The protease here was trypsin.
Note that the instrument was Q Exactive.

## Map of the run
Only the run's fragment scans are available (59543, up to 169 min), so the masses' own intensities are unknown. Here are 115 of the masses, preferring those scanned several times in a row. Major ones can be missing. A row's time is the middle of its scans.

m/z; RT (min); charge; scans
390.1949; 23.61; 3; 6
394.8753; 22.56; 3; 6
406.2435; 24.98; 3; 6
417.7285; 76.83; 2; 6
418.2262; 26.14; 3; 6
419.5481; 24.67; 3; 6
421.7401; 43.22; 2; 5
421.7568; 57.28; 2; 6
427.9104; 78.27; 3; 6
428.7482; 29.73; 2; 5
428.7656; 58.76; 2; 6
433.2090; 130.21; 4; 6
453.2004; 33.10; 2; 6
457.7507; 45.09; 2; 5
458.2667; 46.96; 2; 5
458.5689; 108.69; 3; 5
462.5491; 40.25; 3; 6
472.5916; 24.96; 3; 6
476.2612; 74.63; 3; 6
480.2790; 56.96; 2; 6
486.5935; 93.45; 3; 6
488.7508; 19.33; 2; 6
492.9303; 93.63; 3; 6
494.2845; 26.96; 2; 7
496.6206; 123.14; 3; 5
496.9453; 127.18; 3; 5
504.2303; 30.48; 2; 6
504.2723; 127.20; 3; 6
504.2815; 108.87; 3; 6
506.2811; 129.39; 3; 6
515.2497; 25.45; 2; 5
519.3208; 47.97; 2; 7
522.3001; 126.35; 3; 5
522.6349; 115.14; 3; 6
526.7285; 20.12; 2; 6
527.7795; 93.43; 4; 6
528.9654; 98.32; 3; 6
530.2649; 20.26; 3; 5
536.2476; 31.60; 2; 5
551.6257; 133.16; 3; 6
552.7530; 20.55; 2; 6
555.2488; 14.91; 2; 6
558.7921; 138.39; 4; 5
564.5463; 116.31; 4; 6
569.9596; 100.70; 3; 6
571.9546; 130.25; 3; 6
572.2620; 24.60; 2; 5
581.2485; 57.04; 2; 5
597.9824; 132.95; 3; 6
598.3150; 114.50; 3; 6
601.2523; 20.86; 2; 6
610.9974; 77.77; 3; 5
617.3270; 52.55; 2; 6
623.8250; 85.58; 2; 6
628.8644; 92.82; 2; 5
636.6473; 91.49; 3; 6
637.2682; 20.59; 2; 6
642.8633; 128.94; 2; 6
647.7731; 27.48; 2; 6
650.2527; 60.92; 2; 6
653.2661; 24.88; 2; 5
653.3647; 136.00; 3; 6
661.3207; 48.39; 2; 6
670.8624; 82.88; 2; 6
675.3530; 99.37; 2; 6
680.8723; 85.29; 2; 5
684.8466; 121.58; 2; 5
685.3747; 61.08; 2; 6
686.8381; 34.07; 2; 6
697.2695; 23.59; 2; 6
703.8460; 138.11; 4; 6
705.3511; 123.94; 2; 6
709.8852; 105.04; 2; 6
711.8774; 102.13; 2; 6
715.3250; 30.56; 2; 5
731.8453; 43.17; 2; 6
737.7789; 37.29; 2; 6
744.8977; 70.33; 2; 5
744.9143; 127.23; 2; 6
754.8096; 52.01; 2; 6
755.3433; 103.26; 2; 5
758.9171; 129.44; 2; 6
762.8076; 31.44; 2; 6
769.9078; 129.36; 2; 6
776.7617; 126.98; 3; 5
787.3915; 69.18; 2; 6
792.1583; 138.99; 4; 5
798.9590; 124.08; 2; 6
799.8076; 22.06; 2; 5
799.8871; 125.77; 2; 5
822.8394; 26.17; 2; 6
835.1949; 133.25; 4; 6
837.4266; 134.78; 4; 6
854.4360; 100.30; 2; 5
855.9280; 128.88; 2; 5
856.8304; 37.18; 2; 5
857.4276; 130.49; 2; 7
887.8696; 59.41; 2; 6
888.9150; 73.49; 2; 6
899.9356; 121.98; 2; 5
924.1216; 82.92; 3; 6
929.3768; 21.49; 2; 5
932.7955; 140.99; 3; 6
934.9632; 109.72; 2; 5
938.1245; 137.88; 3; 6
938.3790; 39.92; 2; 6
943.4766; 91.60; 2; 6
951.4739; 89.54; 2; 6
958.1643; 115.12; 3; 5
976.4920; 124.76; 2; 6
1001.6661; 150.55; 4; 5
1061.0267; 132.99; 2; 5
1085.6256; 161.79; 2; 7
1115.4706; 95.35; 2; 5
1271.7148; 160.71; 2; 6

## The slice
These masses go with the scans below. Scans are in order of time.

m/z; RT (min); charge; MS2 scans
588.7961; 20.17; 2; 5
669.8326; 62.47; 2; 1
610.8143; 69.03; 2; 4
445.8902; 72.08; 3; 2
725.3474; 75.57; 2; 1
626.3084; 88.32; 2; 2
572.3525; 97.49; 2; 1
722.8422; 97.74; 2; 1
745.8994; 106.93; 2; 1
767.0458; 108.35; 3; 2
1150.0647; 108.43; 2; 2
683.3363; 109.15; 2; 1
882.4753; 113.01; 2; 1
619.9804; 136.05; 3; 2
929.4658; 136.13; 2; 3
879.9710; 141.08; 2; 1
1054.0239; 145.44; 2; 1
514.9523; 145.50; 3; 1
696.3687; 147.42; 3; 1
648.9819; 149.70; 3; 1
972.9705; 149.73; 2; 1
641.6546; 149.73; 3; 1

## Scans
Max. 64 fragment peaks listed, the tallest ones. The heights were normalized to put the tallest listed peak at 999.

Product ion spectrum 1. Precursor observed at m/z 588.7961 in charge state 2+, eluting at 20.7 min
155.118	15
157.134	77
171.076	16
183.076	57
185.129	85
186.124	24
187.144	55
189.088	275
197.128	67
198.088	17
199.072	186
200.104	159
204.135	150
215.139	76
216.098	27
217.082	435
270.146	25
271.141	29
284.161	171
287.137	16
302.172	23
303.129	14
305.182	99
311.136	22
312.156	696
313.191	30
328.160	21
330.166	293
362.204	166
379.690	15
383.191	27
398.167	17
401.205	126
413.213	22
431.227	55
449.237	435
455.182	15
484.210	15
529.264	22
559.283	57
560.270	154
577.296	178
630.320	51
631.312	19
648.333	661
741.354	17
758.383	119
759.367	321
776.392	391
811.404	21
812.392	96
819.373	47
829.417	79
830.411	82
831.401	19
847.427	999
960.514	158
Best match: DTIAQAQSGTGK 0.99
Peak identities: 157.134: internal-IA-CO, 185.129: internal-IA, 186.124: y2-H2O, 187.144: internal-TI-CO, 189.088: a2, 197.128: internal-TI-H2O, 198.088: internal-QS-H2O, 199.072: b2-H2O, 200.104: internal-AQ, 204.135: y2, 215.139: internal-TI, 216.098: internal-QS, 217.082: b2, 271.141: internal-AQA, 287.137: internal-AQS, 302.172: a3, 303.129: internal-SGTG, 305.182: y3, 312.156: b3-H2O, 328.160: internal-QAQ, 330.166: b3, 362.204: y4, 379.690: y8-H2O++, 383.191: b4-H2O, 401.205: b4, 431.227: y5-H2O, 449.237: y5, 529.264: b5, 559.283: y6-H2O, 560.270: y6-NH3, 577.296: y6, 630.320: y7-H2O, 631.312: y7-NH3, 648.333: y7, 758.383: y8-H2O, 759.367: y8-NH3, 776.392: y8, 829.417: y9-H2O, 847.427: y9, 960.514: y10

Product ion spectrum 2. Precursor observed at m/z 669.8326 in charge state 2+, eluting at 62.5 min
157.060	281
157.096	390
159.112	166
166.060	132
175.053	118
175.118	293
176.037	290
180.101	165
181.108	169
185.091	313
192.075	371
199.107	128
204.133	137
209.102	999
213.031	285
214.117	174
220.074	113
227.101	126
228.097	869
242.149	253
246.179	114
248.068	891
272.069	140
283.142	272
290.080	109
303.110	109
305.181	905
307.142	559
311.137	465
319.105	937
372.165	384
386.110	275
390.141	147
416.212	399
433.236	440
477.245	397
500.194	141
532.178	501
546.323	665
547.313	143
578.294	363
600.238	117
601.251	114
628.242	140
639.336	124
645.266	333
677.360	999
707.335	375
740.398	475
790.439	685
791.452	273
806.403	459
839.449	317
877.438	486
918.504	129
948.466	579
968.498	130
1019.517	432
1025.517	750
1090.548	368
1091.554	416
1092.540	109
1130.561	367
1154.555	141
Best match: SPEGEVTTSYIR 0.90
Peak identities: 157.096: a2, 175.118: y1, 185.091: b2, 500.194: b5, 639.336: y5, 740.398: y6, 839.449: y7, 968.498: y8, 1025.517: y9, 1154.555: y10

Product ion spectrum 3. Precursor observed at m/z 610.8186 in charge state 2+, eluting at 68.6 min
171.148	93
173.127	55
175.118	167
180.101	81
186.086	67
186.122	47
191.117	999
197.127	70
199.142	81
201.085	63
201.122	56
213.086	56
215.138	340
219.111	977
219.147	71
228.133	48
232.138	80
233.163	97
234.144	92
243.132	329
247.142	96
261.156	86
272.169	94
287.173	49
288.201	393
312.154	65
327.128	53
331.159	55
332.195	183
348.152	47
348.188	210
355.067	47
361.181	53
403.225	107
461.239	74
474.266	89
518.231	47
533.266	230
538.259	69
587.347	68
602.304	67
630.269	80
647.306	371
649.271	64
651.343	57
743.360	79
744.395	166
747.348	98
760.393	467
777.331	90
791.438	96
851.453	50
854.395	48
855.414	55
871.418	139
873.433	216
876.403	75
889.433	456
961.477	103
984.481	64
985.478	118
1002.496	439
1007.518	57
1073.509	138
Best match: unidentified

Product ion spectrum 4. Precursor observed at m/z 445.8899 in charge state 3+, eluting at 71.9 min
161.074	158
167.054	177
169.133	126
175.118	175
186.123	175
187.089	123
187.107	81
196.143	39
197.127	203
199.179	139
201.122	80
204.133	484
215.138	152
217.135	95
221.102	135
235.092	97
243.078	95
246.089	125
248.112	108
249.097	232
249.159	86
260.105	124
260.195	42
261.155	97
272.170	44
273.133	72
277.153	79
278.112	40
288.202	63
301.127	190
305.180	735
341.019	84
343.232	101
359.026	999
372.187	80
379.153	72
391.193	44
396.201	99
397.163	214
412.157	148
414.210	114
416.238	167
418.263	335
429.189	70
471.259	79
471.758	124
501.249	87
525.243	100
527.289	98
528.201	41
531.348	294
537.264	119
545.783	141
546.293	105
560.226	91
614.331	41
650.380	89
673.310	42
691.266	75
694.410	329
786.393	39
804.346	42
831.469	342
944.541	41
Best match: GGMMQHYLLTGK 0.99
Peak identities: 186.123: y2-H2O, 187.107: y2-NH3, 201.122: y4-NH3++, 204.133: y2, 246.089: b3, 305.180: y3, 397.163: internal-MQH, 414.210: internal-HYL, 416.238: y7++, 418.263: y4, 429.189: internal-QHY, 471.259: y8-H2O++, 471.758: y8-NH3++, 528.201: internal-MMQH, 531.348: y5, 545.783: y9++, 560.226: internal-MQHY, 694.410: y6, 831.469: y7

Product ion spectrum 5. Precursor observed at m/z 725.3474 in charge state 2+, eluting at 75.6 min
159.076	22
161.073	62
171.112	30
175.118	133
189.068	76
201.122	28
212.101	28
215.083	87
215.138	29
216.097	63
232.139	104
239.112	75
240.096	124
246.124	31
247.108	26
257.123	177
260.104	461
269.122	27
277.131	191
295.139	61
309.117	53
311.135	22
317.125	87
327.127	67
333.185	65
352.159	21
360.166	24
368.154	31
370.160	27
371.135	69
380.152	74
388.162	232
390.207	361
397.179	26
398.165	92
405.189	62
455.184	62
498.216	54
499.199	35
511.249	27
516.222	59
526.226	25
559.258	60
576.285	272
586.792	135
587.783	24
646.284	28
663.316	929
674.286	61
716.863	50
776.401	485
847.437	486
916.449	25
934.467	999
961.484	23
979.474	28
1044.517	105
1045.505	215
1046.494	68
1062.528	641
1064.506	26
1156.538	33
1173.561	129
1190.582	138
Best match: AGMQQSAISWGTGR 0.99
Peak identities: 159.076: internal-SA, 161.073: internal-GM-CO, 175.118: y1, 189.068: internal-GM, 201.122: internal-IS, 216.097: internal-QS, 232.139: y2, 257.123: internal-QQ, 260.104: b3, 317.125: internal-GMQ, 333.185: y3, 360.166: a4, 371.135: b4-NH3, 388.162: b4, 390.207: y4, 516.222: b5, 559.258: y5-NH3, 576.285: y5, 586.792: y11-H2O++, 646.284: y6-NH3, 663.316: y6, 674.286: b7, 776.401: y7, 847.437: y8, 916.449: y9-H2O, 934.467: y9, 1044.517: y10-H2O, 1045.505: y10-NH3, 1062.528: y10, 1173.561: y11-NH3, 1190.582: y11

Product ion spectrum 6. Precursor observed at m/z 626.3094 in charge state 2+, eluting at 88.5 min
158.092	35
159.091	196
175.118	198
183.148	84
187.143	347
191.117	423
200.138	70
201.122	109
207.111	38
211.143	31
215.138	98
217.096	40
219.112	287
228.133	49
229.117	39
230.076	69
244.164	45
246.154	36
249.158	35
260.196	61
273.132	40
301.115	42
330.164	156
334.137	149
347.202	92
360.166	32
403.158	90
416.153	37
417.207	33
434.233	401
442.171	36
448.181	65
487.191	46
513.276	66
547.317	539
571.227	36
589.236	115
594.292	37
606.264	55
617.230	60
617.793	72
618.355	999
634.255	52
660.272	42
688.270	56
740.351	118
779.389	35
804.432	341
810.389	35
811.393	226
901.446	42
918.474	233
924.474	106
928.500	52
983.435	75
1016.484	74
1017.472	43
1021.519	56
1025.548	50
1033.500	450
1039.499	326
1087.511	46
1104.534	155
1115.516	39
Best match: FADNWALSTAR 0.99
Peak identities: 158.092: y1-NH3, 159.091: imm W, 175.118: y1, 191.117: a2, 201.122: internal-LS, 219.112: b2, 230.076: internal-DN, 246.154: y2, 301.115: internal-ADN, 334.137: b3, 347.202: y3, 416.153: internal-DNW, 417.207: y4-NH3, 434.233: y4, 448.181: b4, 487.191: internal-ADNW, 547.317: y5, 606.264: a5, 617.230: b5-NH3, 617.793: p-NH3++, 618.355: y6, 634.255: b5, 688.270: b6-NH3, 804.432: y7, 901.446: y8-NH3, 918.474: y8, 1033.500: y9, 1087.511: y10-NH3, 1104.534: y10

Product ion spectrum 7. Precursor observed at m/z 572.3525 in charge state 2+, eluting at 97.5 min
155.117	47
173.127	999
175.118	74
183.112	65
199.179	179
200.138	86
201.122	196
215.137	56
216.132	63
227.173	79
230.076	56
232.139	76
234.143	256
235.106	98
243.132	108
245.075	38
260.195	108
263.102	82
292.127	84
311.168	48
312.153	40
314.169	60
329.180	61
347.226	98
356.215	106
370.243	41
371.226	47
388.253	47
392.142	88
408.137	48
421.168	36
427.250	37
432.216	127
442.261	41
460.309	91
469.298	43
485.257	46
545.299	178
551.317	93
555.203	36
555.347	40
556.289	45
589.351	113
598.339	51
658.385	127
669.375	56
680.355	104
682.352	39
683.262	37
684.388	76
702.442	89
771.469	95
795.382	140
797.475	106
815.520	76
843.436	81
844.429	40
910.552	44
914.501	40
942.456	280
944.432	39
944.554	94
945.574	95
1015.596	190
Best match: KAELIELLSK 0.99
Peak identities: 183.112: b2-NH3, 200.138: b2, 216.132: y2-H2O, 234.143: y2, 311.168: b3-H2O, 312.153: b3-NH3, 314.169: internal-AEL, 329.180: b3, 347.226: y3, 356.215: internal-ELI, 427.250: internal-AELI, 442.261: b4, 460.309: y4, 469.298: internal-LIEL, 485.257: internal-ELIE, 555.347: b5, 589.351: y5, 684.388: b6, 702.442: y6, 797.475: b7, 815.520: y7, 910.552: b8, 944.554: y8, 1015.596: y9

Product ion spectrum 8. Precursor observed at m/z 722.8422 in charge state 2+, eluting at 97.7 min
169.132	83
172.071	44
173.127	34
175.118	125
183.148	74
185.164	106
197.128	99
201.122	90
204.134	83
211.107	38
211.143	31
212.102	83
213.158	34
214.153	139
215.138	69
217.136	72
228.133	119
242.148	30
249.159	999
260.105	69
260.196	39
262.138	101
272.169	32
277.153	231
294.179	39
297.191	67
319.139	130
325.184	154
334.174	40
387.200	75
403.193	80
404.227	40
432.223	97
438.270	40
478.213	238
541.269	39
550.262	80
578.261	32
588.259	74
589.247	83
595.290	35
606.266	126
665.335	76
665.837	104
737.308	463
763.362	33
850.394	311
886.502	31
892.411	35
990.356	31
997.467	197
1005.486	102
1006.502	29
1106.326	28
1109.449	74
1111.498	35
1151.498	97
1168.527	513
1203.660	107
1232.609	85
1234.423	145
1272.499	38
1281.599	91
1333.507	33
Best match: YLGNFIMQSEDK 0.99
Peak identities: 172.071: internal-GN, 249.159: a2, 260.105: internal-MQ, 262.138: y2, 277.153: b2, 319.139: internal-GNF, 334.174: b3, 432.223: internal-LGNF, 478.213: y4, 578.261: b5-NH3, 588.259: y5-H2O, 589.247: y5-NH3, 595.290: b5, 606.266: y5, 737.308: y6, 850.394: y7, 997.467: y8, 1111.498: y9, 1151.498: y10-NH3, 1168.527: y10, 1281.599: y11

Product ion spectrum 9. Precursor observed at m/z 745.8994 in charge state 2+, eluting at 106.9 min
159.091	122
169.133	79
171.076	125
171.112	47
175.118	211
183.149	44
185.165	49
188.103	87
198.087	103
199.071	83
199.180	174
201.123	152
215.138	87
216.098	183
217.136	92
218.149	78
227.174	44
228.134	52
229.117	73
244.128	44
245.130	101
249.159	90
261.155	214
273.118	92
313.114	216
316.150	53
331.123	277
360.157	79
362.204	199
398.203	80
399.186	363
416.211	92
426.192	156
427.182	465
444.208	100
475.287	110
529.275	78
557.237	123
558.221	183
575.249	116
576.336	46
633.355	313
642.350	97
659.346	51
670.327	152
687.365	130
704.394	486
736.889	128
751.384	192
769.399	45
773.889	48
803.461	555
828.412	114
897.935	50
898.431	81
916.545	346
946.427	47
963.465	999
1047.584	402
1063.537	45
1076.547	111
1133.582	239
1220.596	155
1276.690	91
Best match: QSDIMIVAGTLTNK 0.98
Peak identities: 171.112: internal-VA, 188.103: a2, 198.087: b2-H2O, 199.071: b2-NH3, 201.123: internal-DI-CO, 215.138: internal-TL, 216.098: b2, 217.136: internal-IM-CO, 228.134: internal-VAG, 229.117: internal-DI, 244.128: y2-NH3, 245.130: internal-IM, 261.155: y2, 313.114: b3-H2O, 316.150: internal-SDI, 331.123: b3, 360.157: internal-DIM, 362.204: y3, 416.211: a4, 427.182: b4-NH3, 444.208: b4, 475.287: y4, 557.237: b5-H2O, 558.221: b5-NH3, 575.249: b5, 576.336: y5, 633.355: y6, 670.327: b6-H2O, 687.365: y7-NH3, 704.394: y7, 736.889: p-H2O++, 803.461: y8, 898.431: b9-NH3, 916.545: y9, 1047.584: y10

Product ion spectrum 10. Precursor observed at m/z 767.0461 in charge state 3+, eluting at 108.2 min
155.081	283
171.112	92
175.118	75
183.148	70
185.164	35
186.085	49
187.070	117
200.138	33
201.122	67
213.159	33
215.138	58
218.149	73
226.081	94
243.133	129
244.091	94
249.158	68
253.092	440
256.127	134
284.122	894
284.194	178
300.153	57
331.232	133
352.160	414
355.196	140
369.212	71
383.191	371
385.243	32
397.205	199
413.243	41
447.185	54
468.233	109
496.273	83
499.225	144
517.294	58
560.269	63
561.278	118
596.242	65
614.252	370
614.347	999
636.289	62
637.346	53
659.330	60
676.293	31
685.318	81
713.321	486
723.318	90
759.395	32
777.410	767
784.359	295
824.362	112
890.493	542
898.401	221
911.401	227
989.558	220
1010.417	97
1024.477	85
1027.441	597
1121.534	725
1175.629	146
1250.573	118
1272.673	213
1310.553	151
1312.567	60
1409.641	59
Best match: DHVFDVANEPGEVIYPGELAK 0.99
Peak identities: 155.081: internal-PG, 171.112: internal-VA, 185.164: internal-VI-CO, 186.085: internal-AN, 187.070: internal-GE, 200.138: y2-H2O, 201.122: y2-NH3, 213.159: internal-VI, 215.138: internal-EL-CO, 218.149: y2, 226.081: internal-NE-H2O, 243.133: internal-EL, 244.091: internal-NE, 253.092: b2, 284.122: internal-EPG, 300.153: internal-GEL, 331.232: y3, 352.160: b3, 383.191: internal-PGEV, 397.205: internal-PGEL, 447.185: internal-YPGE, 496.273: internal-PGEVI, 499.225: b4, 517.294: y5, 596.242: b5-H2O, 614.252: b5, 614.347: y6, 713.321: b6, 759.395: y7-H2O, 777.410: y7, 784.359: b7, 890.493: y8, 898.401: b8, 989.558: y9, 1010.417: b9-NH3, 1027.441: b9, 1175.629: y11, 1272.673: y12, 1310.553: b12

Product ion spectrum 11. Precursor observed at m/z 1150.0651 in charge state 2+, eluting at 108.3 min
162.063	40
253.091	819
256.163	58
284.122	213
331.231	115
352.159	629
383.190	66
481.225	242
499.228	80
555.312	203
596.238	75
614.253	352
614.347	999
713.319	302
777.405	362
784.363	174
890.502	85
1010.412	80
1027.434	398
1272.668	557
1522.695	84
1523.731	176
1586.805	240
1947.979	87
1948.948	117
Same neutral mass as scan 10, in a different charge state and at about the same time. Recurring here: that scan's b6, b7, b9, y3, y6, y7, y8 and y12.
Best match: DHVFDVANEPGEVIYPGELAK 0.99
Peak identities: 253.091: b2, 284.122: internal-EPG, 331.231: y3, 352.159: b3, 383.190: internal-PGEV, 481.225: b4-H2O, 499.228: b4, 596.238: b5-H2O, 614.253: b5, 614.347: y6, 713.319: b6, 777.405: y7, 784.363: b7, 890.502: y8, 1010.412: b9-NH3, 1027.434: b9, 1272.668: y12, 1522.695: b14, 1586.805: y15, 1947.979: y18

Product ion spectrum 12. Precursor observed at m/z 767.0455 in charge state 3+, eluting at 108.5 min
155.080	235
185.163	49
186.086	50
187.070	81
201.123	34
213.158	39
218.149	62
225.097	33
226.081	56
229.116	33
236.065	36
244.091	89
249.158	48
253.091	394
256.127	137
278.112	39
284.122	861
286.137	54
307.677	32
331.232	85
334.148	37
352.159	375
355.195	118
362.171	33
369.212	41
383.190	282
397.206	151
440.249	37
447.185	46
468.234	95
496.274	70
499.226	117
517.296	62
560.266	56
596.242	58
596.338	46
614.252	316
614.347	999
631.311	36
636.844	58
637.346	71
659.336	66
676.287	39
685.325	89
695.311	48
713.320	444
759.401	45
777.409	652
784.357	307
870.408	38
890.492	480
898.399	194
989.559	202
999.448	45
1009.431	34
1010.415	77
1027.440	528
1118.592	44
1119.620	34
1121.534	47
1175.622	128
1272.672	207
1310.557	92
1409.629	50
Same neutral mass as scan 11, in a different charge state and at about the same time. Shared peaks include scan 11's b6, b7, b9, y3, y6, y7, y8 and y12.
Best match: DHVFDVANEPGEVIYPGELAK 0.99
Peak identities: 155.080: internal-PG, 185.163: internal-VI-CO, 186.086: internal-AN, 187.070: internal-GE, 201.123: y2-NH3, 213.158: internal-VI, 218.149: y2, 225.097: a2, 226.081: internal-NE-H2O, 229.116: internal-EV, 244.091: internal-NE, 253.091: b2, 284.122: internal-EPG, 286.137: internal-DVA, 307.677: y6++, 331.232: y3, 334.148: b3-H2O, 352.159: b3, 362.171: internal-VFD, 383.190: internal-PGEV, 397.206: internal-PGEL, 447.185: internal-YPGE, 496.274: internal-PGEVI, 499.226: b4, 517.296: y5, 596.242: b5-H2O, 596.338: y6-H2O, 614.252: b5, 614.347: y6, 636.844: y12++, 637.346: y12++ isotope, 659.336: internal-PGEVIY, 685.325: a6, 695.311: b6-H2O, 713.320: b6, 759.401: y7-H2O, 777.409: y7, 784.357: b7, 870.408: a8, 890.492: y8, 898.399: b8, 989.559: y9, 999.448: a9, 1009.431: b9-H2O, 1010.415: b9-NH3, 1027.440: b9, 1118.592: y10, 1175.622: y11, 1272.672: y12, 1310.557: b12, 1409.629: b13

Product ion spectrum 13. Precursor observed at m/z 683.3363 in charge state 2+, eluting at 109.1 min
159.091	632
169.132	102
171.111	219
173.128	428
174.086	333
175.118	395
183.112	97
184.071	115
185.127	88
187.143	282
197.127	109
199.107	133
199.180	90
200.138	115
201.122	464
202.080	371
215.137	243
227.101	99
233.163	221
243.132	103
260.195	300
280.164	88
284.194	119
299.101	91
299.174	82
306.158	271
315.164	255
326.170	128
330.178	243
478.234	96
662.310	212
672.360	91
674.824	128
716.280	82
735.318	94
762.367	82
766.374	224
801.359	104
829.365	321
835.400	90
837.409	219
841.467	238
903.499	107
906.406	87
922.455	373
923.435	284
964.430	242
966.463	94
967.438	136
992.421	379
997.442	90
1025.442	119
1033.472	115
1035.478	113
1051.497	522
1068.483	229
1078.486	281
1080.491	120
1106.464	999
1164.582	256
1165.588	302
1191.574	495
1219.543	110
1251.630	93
Best match: NSIESYIYNIK with a sodium ion in place of a proton (+21.982 Da); the site is not settled 0.90
Peak identities: 174.086: a2, 184.071: b2-H2O, 202.080: b2, 260.195: y2, 315.164: b3, 674.824: p-NH3++, 716.280: b6, 829.365: b7, 964.430: a8, 992.421: b8, 1051.497: y8, 1106.464: b9, 1164.582: y9, 1165.588: y9 isotope, 1219.543: b10

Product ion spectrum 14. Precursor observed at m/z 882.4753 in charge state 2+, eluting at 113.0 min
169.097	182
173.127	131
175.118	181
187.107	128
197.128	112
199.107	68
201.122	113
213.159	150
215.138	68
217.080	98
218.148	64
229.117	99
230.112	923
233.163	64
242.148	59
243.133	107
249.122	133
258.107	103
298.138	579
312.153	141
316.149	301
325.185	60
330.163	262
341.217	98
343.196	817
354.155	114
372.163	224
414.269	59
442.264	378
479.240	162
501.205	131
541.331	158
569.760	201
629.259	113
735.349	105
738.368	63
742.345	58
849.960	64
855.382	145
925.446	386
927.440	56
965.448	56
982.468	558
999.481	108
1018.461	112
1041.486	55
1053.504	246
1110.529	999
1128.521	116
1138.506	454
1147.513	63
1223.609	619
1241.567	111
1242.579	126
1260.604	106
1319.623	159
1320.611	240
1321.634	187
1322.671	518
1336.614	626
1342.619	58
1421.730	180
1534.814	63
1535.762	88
Best match: TQLVVLGAGPGGYSAAFR 0.99
Peak identities: 175.118: y1, 213.159: internal-LV, 230.112: b2, 242.148: internal-QL, 325.185: b3-H2O, 341.217: internal-QLV, 343.196: b3, 414.269: a4, 442.264: b4, 541.331: b5, 925.446: y9, 965.448: y10-NH3, 982.468: y10, 1053.504: y11, 1110.529: y12, 1223.609: y13, 1322.671: y14, 1534.814: y16

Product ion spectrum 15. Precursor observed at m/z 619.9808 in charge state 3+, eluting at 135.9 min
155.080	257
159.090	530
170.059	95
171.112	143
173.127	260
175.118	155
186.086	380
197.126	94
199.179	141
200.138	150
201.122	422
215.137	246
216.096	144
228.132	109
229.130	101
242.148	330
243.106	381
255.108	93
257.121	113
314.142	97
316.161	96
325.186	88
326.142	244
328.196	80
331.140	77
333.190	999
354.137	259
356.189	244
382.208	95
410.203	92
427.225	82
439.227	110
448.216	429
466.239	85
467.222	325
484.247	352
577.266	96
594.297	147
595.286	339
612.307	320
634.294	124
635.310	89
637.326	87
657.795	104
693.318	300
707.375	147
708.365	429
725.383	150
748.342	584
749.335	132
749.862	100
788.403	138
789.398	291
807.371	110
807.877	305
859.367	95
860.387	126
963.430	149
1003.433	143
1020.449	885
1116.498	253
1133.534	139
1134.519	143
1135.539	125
Best match: GAGANIAGILGSQNWDWK 0.99
Peak identities: 159.090: imm W, 171.112: internal-GI, 186.086: b3, 200.138: internal-NI-CO, 216.096: y3-NH3++, 228.132: internal-NI, 229.130: a4, 242.148: internal-IAG, 243.106: internal-QN, 257.121: b4, 314.142: internal-AGAN, 316.161: y2-NH3, 333.190: y2, 354.137: b5-NH3, 356.189: internal-GANI, 448.216: y3, 466.239: b6-H2O, 467.222: b6-NH3, 484.247: b6, 594.297: b8-H2O, 595.286: b8-NH3, 612.307: b8, 634.294: y4, 707.375: b9-H2O, 708.365: b9-NH3, 725.383: b9, 748.342: y5, 859.367: y6-NH3, 963.430: y7, 1003.433: y8-NH3, 1020.449: y8, 1116.498: y9-NH3, 1133.534: y9

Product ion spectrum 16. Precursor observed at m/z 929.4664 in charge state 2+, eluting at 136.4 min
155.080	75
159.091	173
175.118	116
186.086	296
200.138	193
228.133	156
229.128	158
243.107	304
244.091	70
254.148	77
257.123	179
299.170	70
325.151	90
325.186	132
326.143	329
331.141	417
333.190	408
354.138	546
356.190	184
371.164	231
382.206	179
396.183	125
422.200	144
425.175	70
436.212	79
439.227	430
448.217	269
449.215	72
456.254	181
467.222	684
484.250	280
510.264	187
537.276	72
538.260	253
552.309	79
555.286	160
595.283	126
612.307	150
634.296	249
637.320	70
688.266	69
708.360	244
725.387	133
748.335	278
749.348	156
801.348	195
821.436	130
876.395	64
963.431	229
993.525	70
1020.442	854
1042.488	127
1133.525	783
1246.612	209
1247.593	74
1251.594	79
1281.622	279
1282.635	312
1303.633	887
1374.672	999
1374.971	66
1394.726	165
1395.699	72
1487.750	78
The same neutral mass as scan 15, at another charge and at about the same time. The peaks in common include that scan's b9, y2, y3, y4, y5, y7, y8 and y9.
Best match: GAGANIAGILGSQNWDWK 0.99
Peak identities: 159.091: imm W, 186.086: b3, 200.138: internal-NI-CO, 228.133: internal-NI, 229.128: a4, 243.107: internal-QN, 257.123: b4, 299.170: internal-ANI, 333.190: y2, 354.138: b5-NH3, 356.190: internal-GANI, 371.164: b5, 448.217: y3, 456.254: a6, 467.222: b6-NH3, 484.250: b6, 537.276: b7-H2O, 538.260: b7-NH3, 555.286: b7, 595.283: b8-NH3, 612.307: b8, 634.296: y4, 708.360: b9-NH3, 725.387: b9, 748.335: y5, 821.436: b10-NH3, 876.395: y6, 963.431: y7, 1020.442: y8, 1133.525: y9, 1246.612: y10, 1303.633: y11, 1374.672: y12, 1487.750: y13

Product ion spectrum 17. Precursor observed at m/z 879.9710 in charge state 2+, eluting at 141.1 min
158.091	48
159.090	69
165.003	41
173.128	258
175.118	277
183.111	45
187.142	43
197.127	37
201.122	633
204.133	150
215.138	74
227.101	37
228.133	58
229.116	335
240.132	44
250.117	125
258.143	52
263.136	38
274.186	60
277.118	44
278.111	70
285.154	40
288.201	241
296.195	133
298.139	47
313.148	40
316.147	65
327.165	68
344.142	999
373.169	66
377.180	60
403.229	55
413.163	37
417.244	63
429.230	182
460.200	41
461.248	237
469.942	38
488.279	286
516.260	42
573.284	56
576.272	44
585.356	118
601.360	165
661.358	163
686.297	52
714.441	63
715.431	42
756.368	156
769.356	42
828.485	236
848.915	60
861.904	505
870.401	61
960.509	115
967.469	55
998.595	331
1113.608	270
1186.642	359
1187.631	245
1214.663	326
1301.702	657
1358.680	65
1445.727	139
Best match: LDDISTDGLNLIAEIR via the M+1 peak 0.99
Peak identities: 158.091: y1-NH3, 175.118: y1, 201.122: a2, 228.133: internal-LN, 229.116: b2, 285.154: internal-GLN, 288.201: y2, 316.147: a3, 344.142: b3, 417.244: y3, 488.279: y4, 601.360: y5, 714.441: y6, 828.485: y7, 998.595: y9, 1113.608: y10, 1214.663: y11, 1301.702: y12

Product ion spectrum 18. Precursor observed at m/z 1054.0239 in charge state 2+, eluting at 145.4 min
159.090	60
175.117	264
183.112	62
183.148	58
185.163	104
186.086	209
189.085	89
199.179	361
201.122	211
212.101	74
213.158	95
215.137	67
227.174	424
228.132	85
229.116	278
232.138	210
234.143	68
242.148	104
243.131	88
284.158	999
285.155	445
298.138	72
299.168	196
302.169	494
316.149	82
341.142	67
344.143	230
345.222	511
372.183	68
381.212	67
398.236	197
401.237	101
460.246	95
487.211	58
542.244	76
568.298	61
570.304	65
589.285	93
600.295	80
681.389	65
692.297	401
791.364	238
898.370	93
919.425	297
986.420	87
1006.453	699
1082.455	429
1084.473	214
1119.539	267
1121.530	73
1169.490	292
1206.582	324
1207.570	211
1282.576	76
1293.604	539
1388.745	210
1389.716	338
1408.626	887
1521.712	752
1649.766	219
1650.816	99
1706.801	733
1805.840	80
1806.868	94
Best match: STIVGQLDSSLSQVCEDIGR 0.99
Peak identities: 175.117: y1, 183.112: internal-SL-H2O, 185.163: internal-IV-CO, 186.086: internal-GQ, 189.085: b2, 201.122: internal-SL, 213.158: internal-IV, 215.137: internal-TI, 228.132: internal-QV, 229.116: internal-LD, 232.138: y2, 242.148: internal-QL, 284.158: b3-H2O, 285.155: internal-VGQ, 298.138: internal-LDS-H2O, 299.168: internal-GQL, 302.169: b3, 316.149: internal-LDS, 345.222: y3, 398.236: internal-IVGQ, 401.237: b4, 460.246: y4, 568.298: b6-H2O, 589.285: y5, 681.389: b7-H2O, 692.297: y6, 791.364: y7, 919.425: y8, 1006.453: y9, 1119.539: y10, 1206.582: y11, 1293.604: y12, 1408.626: y13, 1521.712: y14, 1649.766: y15, 1706.801: y16, 1805.840: y17

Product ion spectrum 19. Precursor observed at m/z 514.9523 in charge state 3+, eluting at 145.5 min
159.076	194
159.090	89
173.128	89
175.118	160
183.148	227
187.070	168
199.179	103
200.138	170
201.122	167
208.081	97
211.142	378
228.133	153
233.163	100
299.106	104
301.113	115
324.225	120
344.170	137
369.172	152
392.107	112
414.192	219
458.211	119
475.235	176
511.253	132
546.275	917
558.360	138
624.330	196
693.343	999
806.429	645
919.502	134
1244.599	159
Best match: GENLPLIIFANWR 0.99
Peak identities: 159.076: a2, 159.090: imm W, 175.118: y1, 183.148: internal-LP-CO, 187.070: b2, 200.138: internal-NL-CO, 211.142: internal-LP, 228.133: internal-NL, 301.113: b3, 324.225: internal-LPL, 344.170: y2-NH3, 414.192: b4, 458.211: y3-NH3, 475.235: y3, 511.253: b5, 546.275: y4, 624.330: b6, 693.343: y5, 806.429: y6, 919.502: y7

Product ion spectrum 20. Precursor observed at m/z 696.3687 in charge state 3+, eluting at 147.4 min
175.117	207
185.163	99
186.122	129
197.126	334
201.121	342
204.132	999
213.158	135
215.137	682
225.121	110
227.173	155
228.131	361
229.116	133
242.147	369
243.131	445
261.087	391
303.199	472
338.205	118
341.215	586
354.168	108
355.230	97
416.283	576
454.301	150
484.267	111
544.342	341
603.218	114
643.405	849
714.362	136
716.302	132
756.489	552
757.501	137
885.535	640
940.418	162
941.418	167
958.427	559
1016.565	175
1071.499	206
Best match: E[+14.0157]VLQTEEDLMEIVQLVGK 0.85 or something else 0.15
Peak identities: 185.163: internal-VL-CO, 186.122: y2-H2O, 201.121: internal-DL-CO, 204.132: y2, 213.158: internal-VL, 215.137: a2, 225.121: b2-H2O, 228.131: internal-VQ, 229.116: internal-DL, 242.147: internal-LQ, 243.131: b2, 261.087: internal-ME, 303.199: y3, 338.205: b3-H2O, 341.215: internal-VLQ, 416.283: y4, 454.301: internal-IVQL, 484.267: b4, 544.342: y5, 643.405: y6, 714.362: b6, 756.489: y7, 885.535: y8, 940.418: b8-H2O, 941.418: b8-NH3, 958.427: b8, 1016.565: y9, 1071.499: b9

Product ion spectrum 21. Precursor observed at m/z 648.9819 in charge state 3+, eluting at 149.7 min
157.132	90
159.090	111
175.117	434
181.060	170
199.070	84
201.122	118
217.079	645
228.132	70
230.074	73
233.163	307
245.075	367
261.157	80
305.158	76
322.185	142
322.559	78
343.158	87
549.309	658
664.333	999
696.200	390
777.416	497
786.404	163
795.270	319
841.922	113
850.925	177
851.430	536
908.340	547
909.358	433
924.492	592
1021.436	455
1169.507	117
Best match: DEEGQDVLLFIDNIFR + a sodium ion in place of a proton (+21.982 Da) (site open) 0.90
Peak identities: 175.117: y1, 217.079: a2, 228.132: internal-NI, 230.074: internal-DN, 233.163: internal-LF-CO, 245.075: b2, 261.157: internal-LF, 305.158: y2-NH3, 322.185: y2, 343.158: internal-IDN, 549.309: y4, 664.333: y5, 696.200: b6, 777.416: y6, 786.404: y13++, 795.270: b7, 841.922: y14-H2O++, 850.925: y14++, 908.340: b8, 924.492: y7, 1021.436: b9

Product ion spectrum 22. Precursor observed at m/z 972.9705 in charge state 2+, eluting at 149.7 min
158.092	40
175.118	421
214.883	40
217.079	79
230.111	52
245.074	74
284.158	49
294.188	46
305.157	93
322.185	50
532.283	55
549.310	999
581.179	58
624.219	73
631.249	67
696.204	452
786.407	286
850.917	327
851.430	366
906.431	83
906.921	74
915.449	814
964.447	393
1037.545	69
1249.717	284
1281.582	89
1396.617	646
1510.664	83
The same neutral mass as scan 21, in a different charge state and at about the same time. A modification may sit on another residue here, which would move the fragments between the two sites. Shared peaks include scan 21's b2, b6, y1, y2, y4 and y14++.
Best match: DEEGQDVLLFIDNIFR and a sodium ion in place of a proton (+21.982 Da), position not fixed by the fragments 0.90
Peak identities: 158.092: y1-NH3, 175.118: y1, 217.079: a2, 245.074: b2, 305.157: y2-NH3, 322.185: y2, 532.283: y4-NH3, 549.310: y4, 581.179: b5, 696.204: b6, 850.917: y14++, 906.431: y15-H2O++, 915.449: y15++, 964.447: p-NH3++, 1249.717: y10, 1281.582: b11, 1396.617: b12, 1510.664: b13

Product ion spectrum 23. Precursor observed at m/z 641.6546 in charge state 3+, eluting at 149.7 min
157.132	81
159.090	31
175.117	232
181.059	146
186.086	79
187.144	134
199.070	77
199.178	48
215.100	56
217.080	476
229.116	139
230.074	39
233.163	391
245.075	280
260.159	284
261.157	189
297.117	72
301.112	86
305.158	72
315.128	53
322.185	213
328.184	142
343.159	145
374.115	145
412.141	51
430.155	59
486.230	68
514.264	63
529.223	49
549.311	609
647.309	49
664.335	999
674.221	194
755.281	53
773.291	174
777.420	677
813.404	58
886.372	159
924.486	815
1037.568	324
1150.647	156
Compared with scan 21, the neutral mass is about 21.98 Da lighter. Shared peaks include scan 21's b2, y1, y2, y4, y5, y6 and y7. Shifted by that mass: that scan's b6 to 674.221, b7 to 773.291, b8 to 886.372.
Best match: DEEGQDVLLFIDNIFR 0.99
Peak identities: 175.117: y1, 186.086: internal-GQ, 215.100: internal-DV, 217.080: a2, 229.116: internal-ID, 230.074: internal-DN, 233.163: internal-LF-CO, 245.075: b2, 261.157: internal-LF, 297.117: internal-EGQ-H2O, 301.112: internal-GQD, 305.158: y2-NH3, 315.128: internal-EGQ, 322.185: y2, 328.184: internal-DVL, 343.159: internal-QDV, 374.115: b3, 430.155: internal-EGQD, 549.311: y4, 647.309: y5-NH3, 664.335: y5, 674.221: b6, 755.281: b7-H2O, 773.291: b7, 777.420: y6, 886.372: b8, 924.486: y7, 1037.568: y8, 1150.647: y9

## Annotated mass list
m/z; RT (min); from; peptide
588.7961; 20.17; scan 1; DTIAQAQSGTGK
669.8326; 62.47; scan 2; SPEGEVTTSYIR
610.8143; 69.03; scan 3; not assigned
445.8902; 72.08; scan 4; GGMMQHYLLTGK
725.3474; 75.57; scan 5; AGMQQSAISWGTGR
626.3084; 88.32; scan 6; FADNWALSTAR
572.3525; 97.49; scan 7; KAELIELLSK
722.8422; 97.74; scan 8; YLGNFIMQSEDK
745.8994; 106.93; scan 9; QSDIMIVAGTLTNK
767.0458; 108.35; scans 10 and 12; DHVFDVANEPGEVIYPGELAK
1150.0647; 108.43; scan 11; DHVFDVANEPGEVIYPGELAK
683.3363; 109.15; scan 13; NSIESYIYNIK with a sodium ion in place of a proton (+21.982 Da) (unlocalised)
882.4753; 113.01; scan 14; TQLVVLGAGPGGYSAAFR
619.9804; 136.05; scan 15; GAGANIAGILGSQNWDWK
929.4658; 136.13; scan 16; GAGANIAGILGSQNWDWK
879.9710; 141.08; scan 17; LDDISTDGLNLIAEIR via the M+1 peak
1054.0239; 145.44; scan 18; STIVGQLDSSLSQVCEDIGR
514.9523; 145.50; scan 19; GENLPLIIFANWR
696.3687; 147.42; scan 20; E[+14.0157]VLQTEEDLMEIVQLVGK
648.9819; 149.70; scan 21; DEEGQDVLLFIDNIFR + a sodium ion in place of a proton (+21.982 Da) (site open)
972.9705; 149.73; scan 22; DEEGQDVLLFIDNIFR with a sodium ion in place of a proton (+21.982 Da) (unlocalised)
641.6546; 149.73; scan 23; DEEGQDVLLFIDNIFR